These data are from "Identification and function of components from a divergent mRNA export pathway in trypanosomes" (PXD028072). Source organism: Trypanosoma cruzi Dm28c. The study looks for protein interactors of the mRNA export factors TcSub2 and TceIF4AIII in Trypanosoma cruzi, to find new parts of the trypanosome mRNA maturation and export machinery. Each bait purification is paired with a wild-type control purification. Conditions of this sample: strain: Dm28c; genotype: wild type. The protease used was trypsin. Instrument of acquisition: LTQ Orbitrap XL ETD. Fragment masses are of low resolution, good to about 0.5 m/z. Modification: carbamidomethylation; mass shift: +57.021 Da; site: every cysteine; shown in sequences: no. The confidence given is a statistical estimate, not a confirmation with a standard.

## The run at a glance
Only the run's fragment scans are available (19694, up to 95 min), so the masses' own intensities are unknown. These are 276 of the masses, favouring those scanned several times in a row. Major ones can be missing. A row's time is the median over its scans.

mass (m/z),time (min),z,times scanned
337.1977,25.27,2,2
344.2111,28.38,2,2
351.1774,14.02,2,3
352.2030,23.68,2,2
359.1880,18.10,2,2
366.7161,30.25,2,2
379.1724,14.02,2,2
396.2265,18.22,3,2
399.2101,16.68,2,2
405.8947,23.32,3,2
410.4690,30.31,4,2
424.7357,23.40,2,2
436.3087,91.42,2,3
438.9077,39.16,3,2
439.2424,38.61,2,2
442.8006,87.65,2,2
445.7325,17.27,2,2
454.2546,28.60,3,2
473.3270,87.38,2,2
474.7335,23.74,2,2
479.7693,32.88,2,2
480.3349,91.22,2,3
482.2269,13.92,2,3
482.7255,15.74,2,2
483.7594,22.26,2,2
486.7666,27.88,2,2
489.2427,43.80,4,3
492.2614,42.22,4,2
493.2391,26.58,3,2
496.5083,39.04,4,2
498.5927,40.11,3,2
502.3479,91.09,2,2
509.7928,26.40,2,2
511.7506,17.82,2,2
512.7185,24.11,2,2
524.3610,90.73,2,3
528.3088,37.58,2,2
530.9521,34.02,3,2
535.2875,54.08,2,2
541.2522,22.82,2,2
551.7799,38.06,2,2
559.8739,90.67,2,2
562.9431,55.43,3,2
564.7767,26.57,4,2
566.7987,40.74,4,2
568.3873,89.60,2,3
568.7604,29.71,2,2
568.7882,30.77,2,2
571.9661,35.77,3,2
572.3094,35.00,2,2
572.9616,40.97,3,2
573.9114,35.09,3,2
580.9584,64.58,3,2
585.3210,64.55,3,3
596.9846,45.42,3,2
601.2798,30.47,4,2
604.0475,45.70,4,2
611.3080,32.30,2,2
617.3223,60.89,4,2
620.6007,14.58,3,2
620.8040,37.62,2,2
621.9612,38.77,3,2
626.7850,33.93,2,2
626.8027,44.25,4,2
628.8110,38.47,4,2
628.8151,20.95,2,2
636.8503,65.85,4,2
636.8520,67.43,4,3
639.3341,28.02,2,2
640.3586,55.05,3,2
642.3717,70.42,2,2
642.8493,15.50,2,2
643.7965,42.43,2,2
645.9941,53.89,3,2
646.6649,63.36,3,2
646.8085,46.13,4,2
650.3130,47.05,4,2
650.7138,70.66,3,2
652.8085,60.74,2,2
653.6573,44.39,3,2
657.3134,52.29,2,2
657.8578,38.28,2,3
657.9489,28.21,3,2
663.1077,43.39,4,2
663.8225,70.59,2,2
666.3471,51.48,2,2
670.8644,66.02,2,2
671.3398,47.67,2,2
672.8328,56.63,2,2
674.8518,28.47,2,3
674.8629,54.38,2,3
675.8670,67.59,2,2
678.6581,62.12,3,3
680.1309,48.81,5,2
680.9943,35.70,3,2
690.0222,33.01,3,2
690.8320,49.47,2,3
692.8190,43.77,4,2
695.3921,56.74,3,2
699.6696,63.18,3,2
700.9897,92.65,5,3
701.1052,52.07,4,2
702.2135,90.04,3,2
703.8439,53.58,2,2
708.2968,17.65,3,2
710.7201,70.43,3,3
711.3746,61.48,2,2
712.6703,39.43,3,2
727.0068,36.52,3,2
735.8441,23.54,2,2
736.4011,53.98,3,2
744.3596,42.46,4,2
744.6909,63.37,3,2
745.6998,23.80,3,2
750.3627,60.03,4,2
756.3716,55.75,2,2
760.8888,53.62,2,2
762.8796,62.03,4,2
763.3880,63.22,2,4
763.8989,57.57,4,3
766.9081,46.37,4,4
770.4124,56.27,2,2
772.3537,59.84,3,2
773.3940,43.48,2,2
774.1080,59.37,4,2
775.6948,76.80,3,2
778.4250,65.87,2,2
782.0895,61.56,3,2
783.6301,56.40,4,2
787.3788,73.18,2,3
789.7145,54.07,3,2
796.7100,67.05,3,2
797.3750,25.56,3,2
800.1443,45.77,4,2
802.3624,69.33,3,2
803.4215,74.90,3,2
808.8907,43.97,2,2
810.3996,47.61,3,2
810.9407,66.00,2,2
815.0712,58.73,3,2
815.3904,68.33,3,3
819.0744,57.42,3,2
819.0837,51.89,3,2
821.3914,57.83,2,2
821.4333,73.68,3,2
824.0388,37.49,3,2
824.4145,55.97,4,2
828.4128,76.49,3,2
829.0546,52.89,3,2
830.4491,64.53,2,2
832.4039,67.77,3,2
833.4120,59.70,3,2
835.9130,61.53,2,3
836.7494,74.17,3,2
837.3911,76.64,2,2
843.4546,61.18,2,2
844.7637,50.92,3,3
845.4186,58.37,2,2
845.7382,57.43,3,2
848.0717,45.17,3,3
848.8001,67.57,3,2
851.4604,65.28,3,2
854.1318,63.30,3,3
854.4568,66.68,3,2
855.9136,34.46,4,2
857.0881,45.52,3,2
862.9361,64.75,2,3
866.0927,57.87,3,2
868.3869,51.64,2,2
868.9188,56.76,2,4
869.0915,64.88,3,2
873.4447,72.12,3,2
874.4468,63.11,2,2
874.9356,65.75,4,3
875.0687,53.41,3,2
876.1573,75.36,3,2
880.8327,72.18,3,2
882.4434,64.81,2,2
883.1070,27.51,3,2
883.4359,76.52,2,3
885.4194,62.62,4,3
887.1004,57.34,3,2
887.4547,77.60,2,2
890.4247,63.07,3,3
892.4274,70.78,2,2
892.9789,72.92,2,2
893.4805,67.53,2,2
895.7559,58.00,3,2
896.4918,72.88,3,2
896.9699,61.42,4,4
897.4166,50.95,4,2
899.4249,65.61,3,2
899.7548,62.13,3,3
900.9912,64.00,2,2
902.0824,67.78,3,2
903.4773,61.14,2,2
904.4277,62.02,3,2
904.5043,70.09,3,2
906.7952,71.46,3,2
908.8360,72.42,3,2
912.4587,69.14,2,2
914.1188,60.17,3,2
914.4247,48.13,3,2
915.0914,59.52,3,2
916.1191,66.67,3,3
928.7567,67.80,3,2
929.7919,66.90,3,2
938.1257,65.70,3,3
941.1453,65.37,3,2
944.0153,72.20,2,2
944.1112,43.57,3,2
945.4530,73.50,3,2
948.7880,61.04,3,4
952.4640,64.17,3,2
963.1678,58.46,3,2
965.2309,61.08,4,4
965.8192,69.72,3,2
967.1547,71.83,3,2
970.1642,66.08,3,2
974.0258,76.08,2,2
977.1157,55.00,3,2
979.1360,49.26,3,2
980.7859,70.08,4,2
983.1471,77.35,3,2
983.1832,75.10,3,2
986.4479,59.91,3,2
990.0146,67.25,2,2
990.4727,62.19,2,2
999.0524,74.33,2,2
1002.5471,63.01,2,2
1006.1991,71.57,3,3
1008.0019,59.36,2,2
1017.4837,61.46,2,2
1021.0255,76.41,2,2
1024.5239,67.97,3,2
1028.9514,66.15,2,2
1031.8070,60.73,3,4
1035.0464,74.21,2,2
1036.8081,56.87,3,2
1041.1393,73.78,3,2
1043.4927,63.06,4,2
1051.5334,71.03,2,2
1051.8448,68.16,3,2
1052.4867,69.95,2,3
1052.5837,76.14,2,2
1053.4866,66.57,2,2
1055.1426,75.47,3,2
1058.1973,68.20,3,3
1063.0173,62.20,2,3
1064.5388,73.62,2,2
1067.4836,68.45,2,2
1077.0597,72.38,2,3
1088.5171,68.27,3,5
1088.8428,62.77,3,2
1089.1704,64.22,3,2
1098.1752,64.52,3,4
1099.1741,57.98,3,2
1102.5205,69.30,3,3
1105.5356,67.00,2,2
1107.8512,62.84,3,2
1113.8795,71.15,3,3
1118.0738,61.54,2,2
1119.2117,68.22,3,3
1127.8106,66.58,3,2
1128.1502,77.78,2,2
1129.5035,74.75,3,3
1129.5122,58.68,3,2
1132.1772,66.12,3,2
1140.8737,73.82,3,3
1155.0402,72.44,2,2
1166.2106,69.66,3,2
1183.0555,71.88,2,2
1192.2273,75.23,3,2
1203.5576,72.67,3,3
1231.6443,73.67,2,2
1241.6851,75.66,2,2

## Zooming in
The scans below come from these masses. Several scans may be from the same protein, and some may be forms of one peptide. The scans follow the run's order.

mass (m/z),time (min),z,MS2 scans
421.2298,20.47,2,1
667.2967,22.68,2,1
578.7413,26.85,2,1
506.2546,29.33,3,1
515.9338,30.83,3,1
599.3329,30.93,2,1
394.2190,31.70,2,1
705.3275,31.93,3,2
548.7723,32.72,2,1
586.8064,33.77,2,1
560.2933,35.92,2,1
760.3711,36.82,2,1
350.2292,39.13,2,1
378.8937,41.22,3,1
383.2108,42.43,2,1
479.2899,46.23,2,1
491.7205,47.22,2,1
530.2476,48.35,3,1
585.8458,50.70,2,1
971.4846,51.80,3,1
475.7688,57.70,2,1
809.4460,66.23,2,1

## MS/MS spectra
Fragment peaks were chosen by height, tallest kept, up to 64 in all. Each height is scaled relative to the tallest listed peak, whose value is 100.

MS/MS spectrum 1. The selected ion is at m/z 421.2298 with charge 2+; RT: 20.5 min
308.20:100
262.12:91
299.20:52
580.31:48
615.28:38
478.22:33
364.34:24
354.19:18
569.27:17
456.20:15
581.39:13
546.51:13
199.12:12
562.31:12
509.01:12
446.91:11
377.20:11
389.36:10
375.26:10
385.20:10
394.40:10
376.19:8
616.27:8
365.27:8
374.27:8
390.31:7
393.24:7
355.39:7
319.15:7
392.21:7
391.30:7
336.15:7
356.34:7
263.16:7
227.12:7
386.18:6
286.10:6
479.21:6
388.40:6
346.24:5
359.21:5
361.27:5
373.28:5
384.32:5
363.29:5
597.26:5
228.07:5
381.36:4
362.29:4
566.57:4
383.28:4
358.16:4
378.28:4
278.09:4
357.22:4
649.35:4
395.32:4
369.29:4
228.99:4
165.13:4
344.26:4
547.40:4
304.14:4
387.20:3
ID: LIHTDSR
Certainty: 95%
Source protein: Ubiquinol-cytochrome c reductase subunit 7 (TCDM_13931, V5B398)
Ion assignments: 262.12 is y2; 377.20 is y3; 478.22 is y4; 615.28 is y5; 308.20 is y5++; 227.12 is b2; 364.34 is b3; 580.31 is b5; 359.21 is y3-H2O; 597.26 is y5-H2O; 346.24 is b3-H2O; 562.31 is b5-H2O; 649.35 is b6-H2O; 199.12 is a2; 336.15 is a3; 365.27 is b3 13C; 479.21 is y4 13C; 581.39 is b5 13C; 616.27 is y5 13C

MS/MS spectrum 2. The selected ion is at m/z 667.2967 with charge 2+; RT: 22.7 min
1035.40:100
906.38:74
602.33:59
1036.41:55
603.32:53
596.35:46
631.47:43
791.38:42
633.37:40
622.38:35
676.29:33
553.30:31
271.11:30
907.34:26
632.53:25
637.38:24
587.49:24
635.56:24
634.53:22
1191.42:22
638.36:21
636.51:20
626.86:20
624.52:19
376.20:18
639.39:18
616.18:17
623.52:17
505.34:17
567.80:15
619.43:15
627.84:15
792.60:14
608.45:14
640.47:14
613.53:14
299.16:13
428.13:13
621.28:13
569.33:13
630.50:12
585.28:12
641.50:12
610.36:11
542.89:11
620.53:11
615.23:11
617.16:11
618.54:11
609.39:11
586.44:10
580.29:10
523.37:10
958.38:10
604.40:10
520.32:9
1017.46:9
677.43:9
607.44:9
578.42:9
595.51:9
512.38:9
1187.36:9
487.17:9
ID: AAGVEDDGNETQK
Certainty: 99%
Source protein: Uncharacterized protein (TCDM_00928, V5BVD3)
Ion assignments: 376.20 is y3; 505.34 is y4; 619.43 is y5; 676.29 is y6; 791.38 is y7; 906.38 is y8; 1035.40 is y9; 567.80 is y10++; 1191.42 is y11; 596.35 is y11++; 299.16 is b4; 428.13 is b5; 958.38 is b10; 1187.36 is b12; 271.11 is a4; 677.43 is y6 13C; 907.34 is y8 13C; 1036.41 is y9 13C

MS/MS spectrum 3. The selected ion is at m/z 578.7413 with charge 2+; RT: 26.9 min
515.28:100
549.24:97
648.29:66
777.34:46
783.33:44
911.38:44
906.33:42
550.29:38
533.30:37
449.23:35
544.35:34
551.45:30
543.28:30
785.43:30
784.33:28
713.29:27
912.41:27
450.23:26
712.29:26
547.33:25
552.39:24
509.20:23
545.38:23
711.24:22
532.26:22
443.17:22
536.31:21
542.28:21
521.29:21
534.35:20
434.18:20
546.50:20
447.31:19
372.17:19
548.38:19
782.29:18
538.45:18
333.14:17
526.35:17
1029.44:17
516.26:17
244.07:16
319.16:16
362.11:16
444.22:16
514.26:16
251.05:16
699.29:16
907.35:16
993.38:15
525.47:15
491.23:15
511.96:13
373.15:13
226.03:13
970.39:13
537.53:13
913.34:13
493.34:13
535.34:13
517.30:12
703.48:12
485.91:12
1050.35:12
ID: YSEEVDDGSR
Certainty: 99%
Source protein: Uncharacterized protein (TCDM_00928, V5BVD3)
Ion assignments: 319.16 is y3; 434.18 is y4; 549.24 is y5; 648.29 is y6; 777.34 is y7; 906.33 is y8; 993.38 is y9; 251.05 is b2; 509.20 is b4; 362.11 is b3-H2O; 491.23 is b4-H2O; 550.29 is y5 13C; 907.35 is y8 13C

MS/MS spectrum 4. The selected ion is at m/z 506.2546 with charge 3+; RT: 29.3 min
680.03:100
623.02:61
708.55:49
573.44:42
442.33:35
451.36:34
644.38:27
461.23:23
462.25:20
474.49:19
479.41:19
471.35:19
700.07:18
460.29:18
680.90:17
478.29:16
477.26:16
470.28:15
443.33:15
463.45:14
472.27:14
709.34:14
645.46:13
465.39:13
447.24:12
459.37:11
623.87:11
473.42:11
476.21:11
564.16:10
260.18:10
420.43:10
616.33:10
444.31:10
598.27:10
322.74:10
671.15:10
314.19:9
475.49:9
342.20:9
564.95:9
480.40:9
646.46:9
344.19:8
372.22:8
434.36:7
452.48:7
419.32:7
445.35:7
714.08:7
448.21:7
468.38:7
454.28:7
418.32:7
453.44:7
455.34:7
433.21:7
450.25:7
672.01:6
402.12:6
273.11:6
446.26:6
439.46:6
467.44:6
ID: TGNVEDEKPSALEK
Certainty: 99%
Source protein: Uncharacterized protein (TCDM_00928, V5BVD3)
Ion assignments: 460.29 is y4; 644.38 is y6; 451.36 is y8++; 573.44 is y10++; 623.02 is y11++; 680.03 is y12++; 708.55 is y13++; 273.11 is b3; 372.22 is b4; 616.33 is b6; 598.27 is b6-H2O; 442.33 is y8-H2O++ or y4-H2O; 645.46 is y6 13C

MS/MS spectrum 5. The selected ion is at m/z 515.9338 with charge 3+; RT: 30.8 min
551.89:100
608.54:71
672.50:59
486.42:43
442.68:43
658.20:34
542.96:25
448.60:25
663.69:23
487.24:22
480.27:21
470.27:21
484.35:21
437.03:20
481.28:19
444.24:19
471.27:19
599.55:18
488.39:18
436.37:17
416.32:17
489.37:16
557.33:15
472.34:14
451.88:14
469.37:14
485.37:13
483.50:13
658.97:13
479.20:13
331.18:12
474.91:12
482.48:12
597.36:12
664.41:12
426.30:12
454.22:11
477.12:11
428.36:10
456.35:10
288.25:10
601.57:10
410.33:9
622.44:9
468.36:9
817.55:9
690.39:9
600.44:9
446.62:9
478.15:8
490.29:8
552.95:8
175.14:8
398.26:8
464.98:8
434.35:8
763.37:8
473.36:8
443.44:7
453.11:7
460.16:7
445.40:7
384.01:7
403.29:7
ID: SDQILPSDKNTATR
Certainty: 99%
Source protein: Uncharacterized protein (TCDM_03219, V5BU51)
Ion assignments: 690.39 is y6; 403.29 is y7++; 551.89 is y10++; 608.54 is y11++; 672.50 is y12++; 331.18 is b3; 444.24 is b4; 557.33 is b5; 486.42 is y9-H2O++; 426.30 is b4-H2O; 175.14 is y1 or a2; 445.40 is b4 13C

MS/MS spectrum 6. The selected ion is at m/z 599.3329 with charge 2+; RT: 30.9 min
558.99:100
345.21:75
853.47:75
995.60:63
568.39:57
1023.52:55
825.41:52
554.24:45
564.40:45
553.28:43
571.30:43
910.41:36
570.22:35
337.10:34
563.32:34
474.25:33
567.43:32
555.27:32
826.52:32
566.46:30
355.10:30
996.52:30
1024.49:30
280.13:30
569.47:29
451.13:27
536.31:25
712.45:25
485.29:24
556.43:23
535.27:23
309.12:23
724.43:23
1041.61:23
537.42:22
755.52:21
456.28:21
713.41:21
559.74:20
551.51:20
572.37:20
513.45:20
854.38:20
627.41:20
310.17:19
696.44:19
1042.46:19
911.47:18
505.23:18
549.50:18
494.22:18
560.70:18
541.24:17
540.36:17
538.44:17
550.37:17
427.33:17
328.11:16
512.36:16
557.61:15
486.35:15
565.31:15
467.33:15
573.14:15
ID: unidentified

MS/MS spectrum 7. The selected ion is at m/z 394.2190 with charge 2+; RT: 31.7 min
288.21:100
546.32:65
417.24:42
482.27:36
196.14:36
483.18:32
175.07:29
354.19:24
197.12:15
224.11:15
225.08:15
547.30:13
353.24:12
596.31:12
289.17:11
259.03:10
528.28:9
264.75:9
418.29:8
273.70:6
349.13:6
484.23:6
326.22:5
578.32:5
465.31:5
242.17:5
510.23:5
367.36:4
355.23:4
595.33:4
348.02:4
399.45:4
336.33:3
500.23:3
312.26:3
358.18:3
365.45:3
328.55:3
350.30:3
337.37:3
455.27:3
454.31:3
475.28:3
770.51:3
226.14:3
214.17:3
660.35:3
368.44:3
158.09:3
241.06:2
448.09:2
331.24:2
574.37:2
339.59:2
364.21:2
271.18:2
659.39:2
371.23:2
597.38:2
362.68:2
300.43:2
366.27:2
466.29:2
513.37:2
ID: GALEEIR
Certainty: 90%
Source protein: Putative retrotransposon hot spot (RHS) protein (C3747_279g32, A0A2V2VD25)
Ion assignments: 175.07 is y1; 288.21 is y2; 417.24 is y3; 546.32 is y4; 242.17 is b3; 371.23 is b4; 500.23 is b5; 158.09 is y1-NH3; 528.28 is y4-H2O; 264.75 is y4-H2O++; 224.11 is b3-H2O; 353.24 is b4-H2O; 482.27 is b5-H2O; 595.33 is b6-H2O; 214.17 is a3; 418.29 is y3 13C; 547.30 is y4 13C

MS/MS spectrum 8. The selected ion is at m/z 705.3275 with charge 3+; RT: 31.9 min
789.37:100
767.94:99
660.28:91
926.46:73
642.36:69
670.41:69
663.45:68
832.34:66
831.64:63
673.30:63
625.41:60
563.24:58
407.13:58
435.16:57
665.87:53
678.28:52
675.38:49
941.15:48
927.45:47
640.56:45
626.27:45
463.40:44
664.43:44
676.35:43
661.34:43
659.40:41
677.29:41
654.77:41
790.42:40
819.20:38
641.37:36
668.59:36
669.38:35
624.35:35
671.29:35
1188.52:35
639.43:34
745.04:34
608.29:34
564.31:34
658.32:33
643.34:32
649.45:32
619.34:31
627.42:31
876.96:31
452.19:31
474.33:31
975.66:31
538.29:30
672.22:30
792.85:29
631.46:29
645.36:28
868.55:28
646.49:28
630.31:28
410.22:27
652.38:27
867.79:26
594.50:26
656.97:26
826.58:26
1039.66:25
ID: (-17.03)-QEGHQQQQQLHYYTQSK
Certainty: 99%
Source protein: Uncharacterized protein (TCDM_00928, V5BVD3)
Ion assignments: 463.40 is y4; 626.27 is y5; 789.37 is y6; 926.46 is y7; 1039.66 is y8; 435.16 is b4; 563.24 is b5; 410.22 is b7++; 474.33 is b8++; 538.29 is b9++; 1188.52 is b10; 663.45 is b11++; 745.04 is b12++; 826.58 is b13++; 876.96 is b14++; 941.15 is b15++; 656.97 is b16+++; 790.42 is y6 13C; 927.45 is y7 13C

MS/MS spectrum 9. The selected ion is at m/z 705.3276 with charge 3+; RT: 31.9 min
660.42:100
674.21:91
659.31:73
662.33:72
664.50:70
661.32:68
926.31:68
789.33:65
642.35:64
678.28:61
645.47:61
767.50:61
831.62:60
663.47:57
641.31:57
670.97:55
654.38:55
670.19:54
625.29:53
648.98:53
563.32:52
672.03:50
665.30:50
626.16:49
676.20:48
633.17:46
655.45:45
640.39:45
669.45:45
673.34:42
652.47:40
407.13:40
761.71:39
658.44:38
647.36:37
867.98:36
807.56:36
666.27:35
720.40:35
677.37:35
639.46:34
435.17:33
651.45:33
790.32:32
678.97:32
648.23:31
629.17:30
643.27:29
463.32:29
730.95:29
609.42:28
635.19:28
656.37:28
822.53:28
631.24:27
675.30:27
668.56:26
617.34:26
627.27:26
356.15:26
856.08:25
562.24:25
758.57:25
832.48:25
The same precursor as scan 8 and at about the same time. Recurring here: that scan's b4, y4, y6 and y7.
ID: (-17.03)-QEGHQQQQQLHYYTQSK
Certainty: 90%
Source protein: Uncharacterized protein (TCDM_00928, V5BVD3)
Ion assignments: 463.32 is y4; 789.33 is y6; 926.31 is y7; 668.56 is y16+++; 435.17 is b4; 790.32 is y6 13C

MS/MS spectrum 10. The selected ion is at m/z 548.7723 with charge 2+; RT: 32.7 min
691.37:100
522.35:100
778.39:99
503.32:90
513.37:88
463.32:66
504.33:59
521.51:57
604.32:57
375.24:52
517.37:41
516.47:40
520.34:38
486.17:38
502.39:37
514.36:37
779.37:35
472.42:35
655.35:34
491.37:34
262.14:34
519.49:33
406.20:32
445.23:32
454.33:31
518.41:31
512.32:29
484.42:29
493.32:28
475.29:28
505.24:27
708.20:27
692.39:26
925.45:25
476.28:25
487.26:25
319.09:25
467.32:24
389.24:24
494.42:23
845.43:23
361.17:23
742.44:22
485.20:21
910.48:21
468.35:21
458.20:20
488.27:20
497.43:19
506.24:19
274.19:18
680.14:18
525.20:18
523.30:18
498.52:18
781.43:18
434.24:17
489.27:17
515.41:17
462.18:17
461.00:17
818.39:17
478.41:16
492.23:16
ID: GNFSSTQLSR
Certainty: 99%
Source protein: Uncharacterized protein (TCDM_03219, V5BU51)
Ion assignments: 262.14 is y2; 375.24 is y3; 503.32 is y4; 604.32 is y5; 691.37 is y6; 778.39 is y7; 925.45 is y8; 463.32 is y8++; 520.34 is y9++; 319.09 is b3; 406.20 is b4; 493.32 is b5; 389.24 is b4-NH3; 475.29 is b5-H2O; 818.39 is b8-NH3; 692.39 is y6 13C; 779.37 is y7 13C

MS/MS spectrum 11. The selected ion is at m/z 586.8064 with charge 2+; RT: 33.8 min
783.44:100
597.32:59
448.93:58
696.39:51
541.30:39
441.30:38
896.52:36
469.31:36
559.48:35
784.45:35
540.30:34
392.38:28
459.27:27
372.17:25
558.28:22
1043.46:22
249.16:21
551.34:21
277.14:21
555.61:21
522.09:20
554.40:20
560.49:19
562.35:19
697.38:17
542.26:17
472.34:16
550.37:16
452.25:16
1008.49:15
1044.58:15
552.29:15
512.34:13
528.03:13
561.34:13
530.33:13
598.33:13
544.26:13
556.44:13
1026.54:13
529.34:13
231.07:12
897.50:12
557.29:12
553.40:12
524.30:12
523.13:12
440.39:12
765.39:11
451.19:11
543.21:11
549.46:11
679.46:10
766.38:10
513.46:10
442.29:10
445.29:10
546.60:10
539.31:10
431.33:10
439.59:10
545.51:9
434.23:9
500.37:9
ID: EFLSVQNAHK
Certainty: 99%
Source protein: Ubiquinol-cytochrome c reductase subunit 7 (TCDM_13931, V5B398)
Ion assignments: 469.31 is y4; 597.32 is y5; 696.39 is y6; 783.44 is y7; 392.38 is y7++; 896.52 is y8; 448.93 is y8++; 1043.46 is y9; 277.14 is b2; 1026.54 is b9; 452.25 is y4-NH3; 765.39 is y7-H2O; 372.17 is b3-H2O; 459.27 is b4-H2O; 558.28 is b5-H2O; 1008.49 is b9-H2O; 249.16 is a2; 598.33 is y5 13C; 697.38 is y6 13C; 784.45 is y7 13C; 897.50 is y8 13C; 1044.58 is y9 13C

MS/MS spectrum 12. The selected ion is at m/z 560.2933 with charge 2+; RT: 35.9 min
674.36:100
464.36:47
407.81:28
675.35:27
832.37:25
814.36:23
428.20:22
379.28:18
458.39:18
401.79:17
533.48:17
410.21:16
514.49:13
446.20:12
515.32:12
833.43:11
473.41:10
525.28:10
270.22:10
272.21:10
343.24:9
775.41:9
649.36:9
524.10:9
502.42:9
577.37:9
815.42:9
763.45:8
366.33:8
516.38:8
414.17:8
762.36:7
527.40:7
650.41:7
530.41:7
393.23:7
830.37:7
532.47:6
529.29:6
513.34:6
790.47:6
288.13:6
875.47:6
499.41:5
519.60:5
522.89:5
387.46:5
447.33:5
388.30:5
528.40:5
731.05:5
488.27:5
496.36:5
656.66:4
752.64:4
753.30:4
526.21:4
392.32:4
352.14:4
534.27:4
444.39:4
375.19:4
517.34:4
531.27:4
ID: SSIGTPYAAPR
Certainty: 99%
Source protein: Uncharacterized protein (TCDM_03219, V5BU51)
Ion assignments: 272.21 is y2; 343.24 is y3; 414.17 is y4; 577.37 is y5; 674.36 is y6; 775.41 is y7; 832.37 is y8; 473.41 is y9++; 288.13 is b3; 446.20 is b5; 464.36 is y9-H2O++; 270.22 is b3-H2O; 428.20 is b5-H2O; 525.28 is b6-H2O; 830.37 is b9-H2O; 447.33 is b5 13C; 526.21 is b6-H2O 13C; 675.35 is y6 13C; 833.43 is y8 13C

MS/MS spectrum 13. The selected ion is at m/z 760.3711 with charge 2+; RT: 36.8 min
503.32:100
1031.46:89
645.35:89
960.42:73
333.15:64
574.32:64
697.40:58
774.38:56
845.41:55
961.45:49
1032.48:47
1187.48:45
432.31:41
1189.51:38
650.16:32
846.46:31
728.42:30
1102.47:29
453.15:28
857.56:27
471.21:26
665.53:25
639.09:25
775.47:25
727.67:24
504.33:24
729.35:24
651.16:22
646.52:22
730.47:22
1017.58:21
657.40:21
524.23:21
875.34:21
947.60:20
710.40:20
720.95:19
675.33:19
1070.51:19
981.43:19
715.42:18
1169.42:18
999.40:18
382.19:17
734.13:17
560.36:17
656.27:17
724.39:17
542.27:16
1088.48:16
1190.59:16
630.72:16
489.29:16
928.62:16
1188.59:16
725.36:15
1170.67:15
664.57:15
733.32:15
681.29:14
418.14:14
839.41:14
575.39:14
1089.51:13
ID: ATSASAADAEAAAVSAR
Certainty: 99%
Source protein: Mitochondrial DNA primase (TCDM_08953, V5D725)
Ion assignments: 333.15 is y3; 432.31 is y4; 503.32 is y5; 574.32 is y6; 645.35 is y7; 774.38 is y8; 845.41 is y9; 960.42 is y10; 1031.46 is y11; 1102.47 is y12; 1189.51 is y13; 418.14 is b5; 489.29 is b6; 560.36 is b7; 675.33 is b8; 875.34 is b10; 1088.48 is b13; 1187.48 is b14; 471.21 is b6-H2O; 542.27 is b7-H2O; 999.40 is b12-H2O; 1070.51 is b13-H2O; 1169.42 is b14-H2O; 504.33 is y5 13C; 575.39 is y6 13C; 646.52 is y7 13C; 775.47 is y8 13C; 846.46 is y9 13C; 961.45 is y10 13C; 1032.48 is y11 13C; 1089.51 is b13 13C; 1188.59 is b14 13C; 1190.59 is y13 13C

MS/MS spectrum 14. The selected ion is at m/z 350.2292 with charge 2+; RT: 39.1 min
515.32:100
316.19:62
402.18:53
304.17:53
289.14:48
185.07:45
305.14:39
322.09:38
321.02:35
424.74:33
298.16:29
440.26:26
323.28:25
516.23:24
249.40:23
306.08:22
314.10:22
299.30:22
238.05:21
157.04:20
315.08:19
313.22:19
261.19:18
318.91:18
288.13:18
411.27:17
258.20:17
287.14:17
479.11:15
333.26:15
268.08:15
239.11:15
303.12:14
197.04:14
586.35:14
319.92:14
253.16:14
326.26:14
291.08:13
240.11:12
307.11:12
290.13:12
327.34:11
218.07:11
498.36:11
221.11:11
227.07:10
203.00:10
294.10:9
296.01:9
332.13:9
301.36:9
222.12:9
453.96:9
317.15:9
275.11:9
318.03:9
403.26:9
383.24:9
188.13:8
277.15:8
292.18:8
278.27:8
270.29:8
ID: IAIIGGR
Certainty: 50%
Source protein: Uncharacterized protein (TCDM_00928, V5BVD3), if the peptide is right
Ion assignments: 289.14 is y3; 402.18 is y4; 515.32 is y5; 586.35 is y6; 185.07 is b2; 298.16 is b3; 411.27 is b4; 157.04 is y1-H2O or a2; 403.26 is y4 13C; 516.23 is y5 13C

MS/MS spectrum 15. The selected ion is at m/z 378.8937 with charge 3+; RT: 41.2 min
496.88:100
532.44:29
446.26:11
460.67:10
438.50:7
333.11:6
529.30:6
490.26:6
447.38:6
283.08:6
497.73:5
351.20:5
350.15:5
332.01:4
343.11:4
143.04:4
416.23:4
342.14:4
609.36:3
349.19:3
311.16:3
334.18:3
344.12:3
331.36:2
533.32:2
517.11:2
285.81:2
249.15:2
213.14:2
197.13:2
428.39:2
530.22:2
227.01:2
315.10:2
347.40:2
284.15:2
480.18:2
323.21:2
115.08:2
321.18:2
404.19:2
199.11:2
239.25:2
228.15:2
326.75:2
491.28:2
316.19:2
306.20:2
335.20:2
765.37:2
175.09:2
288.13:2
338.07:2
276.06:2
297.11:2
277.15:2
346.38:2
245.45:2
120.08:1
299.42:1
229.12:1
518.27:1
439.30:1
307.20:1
ID: AAVQFKPVFK
Certainty: 99%
Source protein: Uncharacterized protein (TCDM_00928, V5BVD3)
Ion assignments: 490.26 is y4; 496.88 is y8++; 532.44 is y9++; 143.04 is b2; 491.28 is y4 13C

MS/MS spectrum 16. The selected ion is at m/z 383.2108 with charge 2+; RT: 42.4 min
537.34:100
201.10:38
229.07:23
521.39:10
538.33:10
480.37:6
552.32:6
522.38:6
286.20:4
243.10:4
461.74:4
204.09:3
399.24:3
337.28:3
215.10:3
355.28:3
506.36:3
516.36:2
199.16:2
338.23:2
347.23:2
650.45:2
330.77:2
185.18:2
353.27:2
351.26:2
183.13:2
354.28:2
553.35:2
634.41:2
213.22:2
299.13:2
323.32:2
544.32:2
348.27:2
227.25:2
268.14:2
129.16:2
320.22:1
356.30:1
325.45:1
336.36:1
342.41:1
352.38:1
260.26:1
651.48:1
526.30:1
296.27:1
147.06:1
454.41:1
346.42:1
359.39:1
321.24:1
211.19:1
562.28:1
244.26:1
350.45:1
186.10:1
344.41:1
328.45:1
ID: DLGLYGK
Certainty: 85%
Source protein: Ubiquinol-cytochrome c reductase subunit 7 (TCDM_13931, V5B398)
Ion assignments: 204.09 is y2; 480.37 is y4; 537.34 is y5; 650.45 is y6; 229.07 is b2; 286.20 is b3; 399.24 is b4; 201.10 is a2; 538.33 is y5 13C

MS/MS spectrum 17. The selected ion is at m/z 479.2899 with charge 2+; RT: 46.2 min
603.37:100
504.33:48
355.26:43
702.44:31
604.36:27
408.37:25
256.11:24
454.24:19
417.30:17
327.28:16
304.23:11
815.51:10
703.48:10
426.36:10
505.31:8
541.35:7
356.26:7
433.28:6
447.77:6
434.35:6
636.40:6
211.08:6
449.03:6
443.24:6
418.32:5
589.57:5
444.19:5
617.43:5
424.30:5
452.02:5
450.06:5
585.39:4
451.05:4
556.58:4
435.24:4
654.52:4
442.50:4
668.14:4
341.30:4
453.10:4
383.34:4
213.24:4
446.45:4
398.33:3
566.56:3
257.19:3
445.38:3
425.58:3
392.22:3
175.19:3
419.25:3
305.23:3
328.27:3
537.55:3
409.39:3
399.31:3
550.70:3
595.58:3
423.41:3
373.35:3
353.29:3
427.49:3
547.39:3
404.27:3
ID: AALVVSLER
Certainty: 99%
Source protein: Uncharacterized protein (TCDM_03219, V5BU51)
Ion assignments: 175.19 is y1; 304.23 is y2; 417.30 is y3; 504.33 is y4; 603.37 is y5; 702.44 is y6; 815.51 is y7; 408.37 is y7++; 256.11 is b3; 355.26 is b4; 454.24 is b5; 541.35 is b6; 654.52 is b7; 585.39 is y5-H2O; 636.40 is b7-H2O; 327.28 is a4; 426.36 is a5; 356.26 is b4 13C; 418.32 is y3 13C; 505.31 is y4 13C; 604.36 is y5 13C; 703.48 is y6 13C

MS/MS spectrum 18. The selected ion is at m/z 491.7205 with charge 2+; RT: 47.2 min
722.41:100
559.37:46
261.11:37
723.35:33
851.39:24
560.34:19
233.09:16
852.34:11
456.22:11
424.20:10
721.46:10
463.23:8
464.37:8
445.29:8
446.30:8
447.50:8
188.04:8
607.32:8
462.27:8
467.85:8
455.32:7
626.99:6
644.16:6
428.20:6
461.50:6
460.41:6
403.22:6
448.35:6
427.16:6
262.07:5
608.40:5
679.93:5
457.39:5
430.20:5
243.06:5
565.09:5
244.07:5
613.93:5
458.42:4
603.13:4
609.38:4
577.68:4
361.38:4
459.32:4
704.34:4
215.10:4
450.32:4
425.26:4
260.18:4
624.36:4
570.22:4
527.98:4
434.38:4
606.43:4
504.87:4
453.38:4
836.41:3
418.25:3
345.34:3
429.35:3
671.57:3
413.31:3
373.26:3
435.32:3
ID: MEYPWEK
Certainty: 98%
Source protein: Ubiquinol-cytochrome c reductase subunit 7 (TCDM_13931, V5B398)
Ion assignments: 462.27 is y3; 559.37 is y4; 722.41 is y5; 851.39 is y6; 261.11 is b2; 424.20 is b3; 836.41 is b6; 445.29 is y3-NH3; 704.34 is y5-H2O; 243.06 is b2-H2O; 233.09 is a2; 425.26 is b3 13C; 560.34 is y4 13C; 723.35 is y5 13C; 852.34 is y6 13C

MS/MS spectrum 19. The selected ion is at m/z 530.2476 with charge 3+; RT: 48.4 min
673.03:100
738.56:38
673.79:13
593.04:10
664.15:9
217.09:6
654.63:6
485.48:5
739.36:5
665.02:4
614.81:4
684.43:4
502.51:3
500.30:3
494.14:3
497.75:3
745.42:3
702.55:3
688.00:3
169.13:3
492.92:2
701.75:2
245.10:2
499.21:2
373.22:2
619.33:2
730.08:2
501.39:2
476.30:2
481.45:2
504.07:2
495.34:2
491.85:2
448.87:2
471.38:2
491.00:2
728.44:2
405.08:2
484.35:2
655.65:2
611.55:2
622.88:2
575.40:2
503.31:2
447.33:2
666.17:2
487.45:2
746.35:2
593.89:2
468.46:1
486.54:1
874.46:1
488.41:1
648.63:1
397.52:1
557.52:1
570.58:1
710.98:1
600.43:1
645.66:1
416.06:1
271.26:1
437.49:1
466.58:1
ID: IMCFYEGLQYHK
Certainty: 99%
Source protein: Ubiquinol-cytochrome c reductase subunit 7 (TCDM_13931, V5B398)
Ion assignments: 745.42 is y6; 373.22 is y6++; 593.04 is y9++; 673.03 is y10++; 738.56 is y11++; 245.10 is b2; 217.09 is a2; 664.15 is y10-H2O++ or y10-NH3++; 746.35 is y6 13C

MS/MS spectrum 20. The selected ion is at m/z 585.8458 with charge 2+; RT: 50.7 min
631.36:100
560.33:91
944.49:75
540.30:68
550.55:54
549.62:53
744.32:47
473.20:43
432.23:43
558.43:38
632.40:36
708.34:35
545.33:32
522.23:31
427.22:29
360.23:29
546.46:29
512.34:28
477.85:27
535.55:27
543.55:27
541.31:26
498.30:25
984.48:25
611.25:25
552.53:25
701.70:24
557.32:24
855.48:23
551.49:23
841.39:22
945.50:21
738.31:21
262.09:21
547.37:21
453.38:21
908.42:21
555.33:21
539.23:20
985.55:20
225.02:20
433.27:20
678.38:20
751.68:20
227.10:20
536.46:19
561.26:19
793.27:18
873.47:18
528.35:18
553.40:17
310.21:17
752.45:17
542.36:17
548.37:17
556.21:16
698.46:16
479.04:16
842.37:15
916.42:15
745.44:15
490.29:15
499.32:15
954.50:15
ID: LIAELASINAR
Certainty: 99%
Source protein: Mitochondrial DNA primase (TCDM_08953, V5D725)
Ion assignments: 360.23 is y3; 473.20 is y4; 560.33 is y5; 631.36 is y6; 744.32 is y7; 873.47 is y8; 944.49 is y9; 227.10 is b2; 427.22 is b4; 540.30 is b5; 611.25 is b6; 698.46 is b7; 855.48 is y8-H2O; 512.34 is a5; 541.31 is b5 13C; 561.26 is y5 13C; 632.40 is y6 13C; 745.44 is y7 13C; 945.50 is y9 13C

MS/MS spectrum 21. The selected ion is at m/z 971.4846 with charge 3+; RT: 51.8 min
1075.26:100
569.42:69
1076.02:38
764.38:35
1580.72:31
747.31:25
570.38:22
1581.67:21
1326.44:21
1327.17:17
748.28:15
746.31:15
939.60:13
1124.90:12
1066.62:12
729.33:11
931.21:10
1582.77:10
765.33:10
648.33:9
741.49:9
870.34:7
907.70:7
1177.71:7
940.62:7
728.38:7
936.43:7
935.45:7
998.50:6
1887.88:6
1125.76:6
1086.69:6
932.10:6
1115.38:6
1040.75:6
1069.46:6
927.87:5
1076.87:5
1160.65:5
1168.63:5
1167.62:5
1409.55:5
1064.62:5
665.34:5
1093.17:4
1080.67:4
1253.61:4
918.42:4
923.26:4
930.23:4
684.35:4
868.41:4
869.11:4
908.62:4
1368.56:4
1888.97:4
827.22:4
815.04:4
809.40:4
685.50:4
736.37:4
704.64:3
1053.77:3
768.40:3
ID: GNYTSAAVPSTQPTAVAGAVAQEGDPPISR
Certainty: 90%
Source protein: Uncharacterized protein (TCDM_03219, V5BU51)
Ion assignments: 569.42 is y5; 741.49 is y7; 870.34 is y8; 998.50 is y9; 1069.46 is y10; 1168.63 is y11; 1075.26 is y22++; 1124.90 is y23++; 665.34 is b7; 764.38 is b8; 1177.71 is b12; 1086.69 is b23++; 1326.44 is b28++; 648.33 is b7-NH3; 746.31 is b8-H2O; 747.31 is b8-NH3; 570.38 is y5 13C; 748.28 is b8-NH3 13C; 765.33 is b8 13C

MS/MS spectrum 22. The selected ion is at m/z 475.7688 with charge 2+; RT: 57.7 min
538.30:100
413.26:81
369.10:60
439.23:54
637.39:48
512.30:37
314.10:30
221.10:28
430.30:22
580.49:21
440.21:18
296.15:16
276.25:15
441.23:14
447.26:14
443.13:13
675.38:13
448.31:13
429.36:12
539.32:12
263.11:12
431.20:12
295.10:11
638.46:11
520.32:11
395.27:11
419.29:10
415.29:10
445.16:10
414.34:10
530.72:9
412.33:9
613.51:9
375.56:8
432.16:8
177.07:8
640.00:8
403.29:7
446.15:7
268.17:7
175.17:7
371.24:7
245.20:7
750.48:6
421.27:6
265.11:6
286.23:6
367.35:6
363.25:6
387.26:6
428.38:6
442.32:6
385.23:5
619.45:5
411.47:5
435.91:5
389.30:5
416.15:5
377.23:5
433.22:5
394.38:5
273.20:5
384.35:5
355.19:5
ID: (+42.01)-ASLVVYTR
Certainty: 99%
Source protein: Uncharacterized protein (TCDM_00928, V5BVD3)
Ion assignments: 175.17 is y1; 276.25 is y2; 439.23 is y3; 538.30 is y4; 637.39 is y5; 750.48 is y6; 419.29 is y7++; 314.10 is b3; 413.26 is b4; 512.30 is b5; 675.38 is b6; 421.27 is y3-H2O; 520.32 is y4-H2O; 619.45 is y5-H2O; 296.15 is b3-H2O; 395.27 is b4-H2O; 286.23 is a3; 385.23 is a4; 414.34 is b4 13C; 440.21 is y3 13C; 539.32 is y4 13C; 638.46 is y5 13C

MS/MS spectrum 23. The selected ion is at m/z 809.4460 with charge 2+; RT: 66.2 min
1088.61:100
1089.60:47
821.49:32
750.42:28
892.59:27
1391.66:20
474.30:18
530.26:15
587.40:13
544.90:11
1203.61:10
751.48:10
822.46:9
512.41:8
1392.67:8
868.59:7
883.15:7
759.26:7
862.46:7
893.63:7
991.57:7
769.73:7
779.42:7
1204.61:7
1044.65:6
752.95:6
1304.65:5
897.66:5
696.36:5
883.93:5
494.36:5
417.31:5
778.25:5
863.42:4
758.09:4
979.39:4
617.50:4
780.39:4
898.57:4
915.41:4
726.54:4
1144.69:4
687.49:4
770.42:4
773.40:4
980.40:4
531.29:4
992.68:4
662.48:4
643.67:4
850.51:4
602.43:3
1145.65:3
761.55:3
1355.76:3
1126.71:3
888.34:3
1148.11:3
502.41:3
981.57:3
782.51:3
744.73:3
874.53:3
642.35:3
ID: ILSTDPVAAYLGLER
Certainty: 99%
Source protein: DNA-directed RNA polymerase II/III subunit (TCDM_14229, V5BRU4)
Ion assignments: 417.31 is y3; 474.30 is y4; 587.40 is y5; 750.42 is y6; 821.49 is y7; 892.59 is y8; 991.57 is y9; 1088.61 is y10; 544.90 is y10++; 1203.61 is y11; 602.43 is y11++; 1304.65 is y12; 1391.66 is y13; 696.36 is y13++; 752.95 is y14++; 530.26 is b5; 726.54 is b7; 868.59 is b9; 1144.69 is b11; 874.53 is y8-H2O; 512.41 is b5-H2O; 779.42 is b8-H2O; 850.51 is b9-H2O; 1126.71 is b11-H2O; 531.29 is b5 13C; 751.48 is y6 13C; 780.39 is b8-H2O 13C; 822.46 is y7 13C; 893.63 is y8 13C; 992.68 is y9 13C; 1089.60 is y10 13C; 1145.65 is b11 13C; 1204.61 is y11 13C; 1392.67 is y13 13C

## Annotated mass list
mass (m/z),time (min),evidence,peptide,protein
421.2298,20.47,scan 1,LIHTDSR,Ubiquinol-cytochrome c reductase subunit 7 (V5B398)
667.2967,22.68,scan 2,AAGVEDDGNETQK,Uncharacterized protein (V5BVD3)
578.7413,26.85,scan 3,YSEEVDDGSR,Uncharacterized protein (V5BVD3)
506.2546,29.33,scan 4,TGNVEDEKPSALEK,Uncharacterized protein (V5BVD3)
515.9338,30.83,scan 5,SDQILPSDKNTATR,Uncharacterized protein (V5BU51)
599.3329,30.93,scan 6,not assigned,-
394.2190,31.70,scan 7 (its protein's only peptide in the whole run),GALEEIR,Putative retrotransposon hot spot (RHS) protein (A0A2V2VD25) (rests on one peptide)
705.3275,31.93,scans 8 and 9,(-17.03)-QEGHQQQQQLHYYTQSK,Uncharacterized protein (V5BVD3)
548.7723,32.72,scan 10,GNFSSTQLSR,Uncharacterized protein (V5BU51)
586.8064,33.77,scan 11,EFLSVQNAHK,Ubiquinol-cytochrome c reductase subunit 7 (V5B398)
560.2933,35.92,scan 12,SSIGTPYAAPR,Uncharacterized protein (V5BU51)
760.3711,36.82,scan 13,ATSASAADAEAAAVSAR,Mitochondrial DNA primase (V5D725)
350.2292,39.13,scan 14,IAIIGGR (only a guess),"Uncharacterized protein (V5BVD3), if the peptide is right"
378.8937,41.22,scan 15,AAVQFKPVFK,Uncharacterized protein (V5BVD3)
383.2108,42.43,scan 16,DLGLYGK,Ubiquinol-cytochrome c reductase subunit 7 (V5B398)
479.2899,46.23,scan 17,AALVVSLER,Uncharacterized protein (V5BU51)
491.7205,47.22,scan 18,MEYPWEK,Ubiquinol-cytochrome c reductase subunit 7 (V5B398)
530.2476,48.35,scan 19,IMCFYEGLQYHK,Ubiquinol-cytochrome c reductase subunit 7 (V5B398)
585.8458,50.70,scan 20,LIAELASINAR,Mitochondrial DNA primase (V5D725)
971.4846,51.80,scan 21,GNYTSAAVPSTQPTAVAGAVAQEGDPPISR,Uncharacterized protein (V5BU51)
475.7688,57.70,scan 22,(+42.01)-ASLVVYTR,Uncharacterized protein (V5BVD3)
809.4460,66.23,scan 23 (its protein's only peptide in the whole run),ILSTDPVAAYLGLER,DNA-directed RNA polymerase II/III subunit (V5BRU4) (rests on one peptide)

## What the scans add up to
- Scans 1, 11, 16, 18 and 19: 5 peptides of Ubiquinol-cytochrome c reductase subunit 7 (TCDM_13931, V5B398). These scans cover residues 33-42, 77-97 and 103-114 of its 202 residues.
- Scans 2, 3, 4, 8, 9, 15 and 22: 6 peptides of Uncharacterized protein (TCDM_00928, V5BVD3). These scans cover residues 2-9, 238-254, 385-394, 444-466 and 515-528 of its 574 residues. Scan 14 may belong here too.
- Scans 5, 10, 12, 17 and 21: 5 peptides of Uncharacterized protein (TCDM_03219, V5BU51). These scans cover residues 99-112, 124-153, 228-237, 364-374 and 492-500 of its 506 residues.
- Scans 13 and 20: 2 peptides of Mitochondrial DNA primase (TCDM_08953, V5D725). These scans cover residues 15-25 and 52-68 of its 623 residues.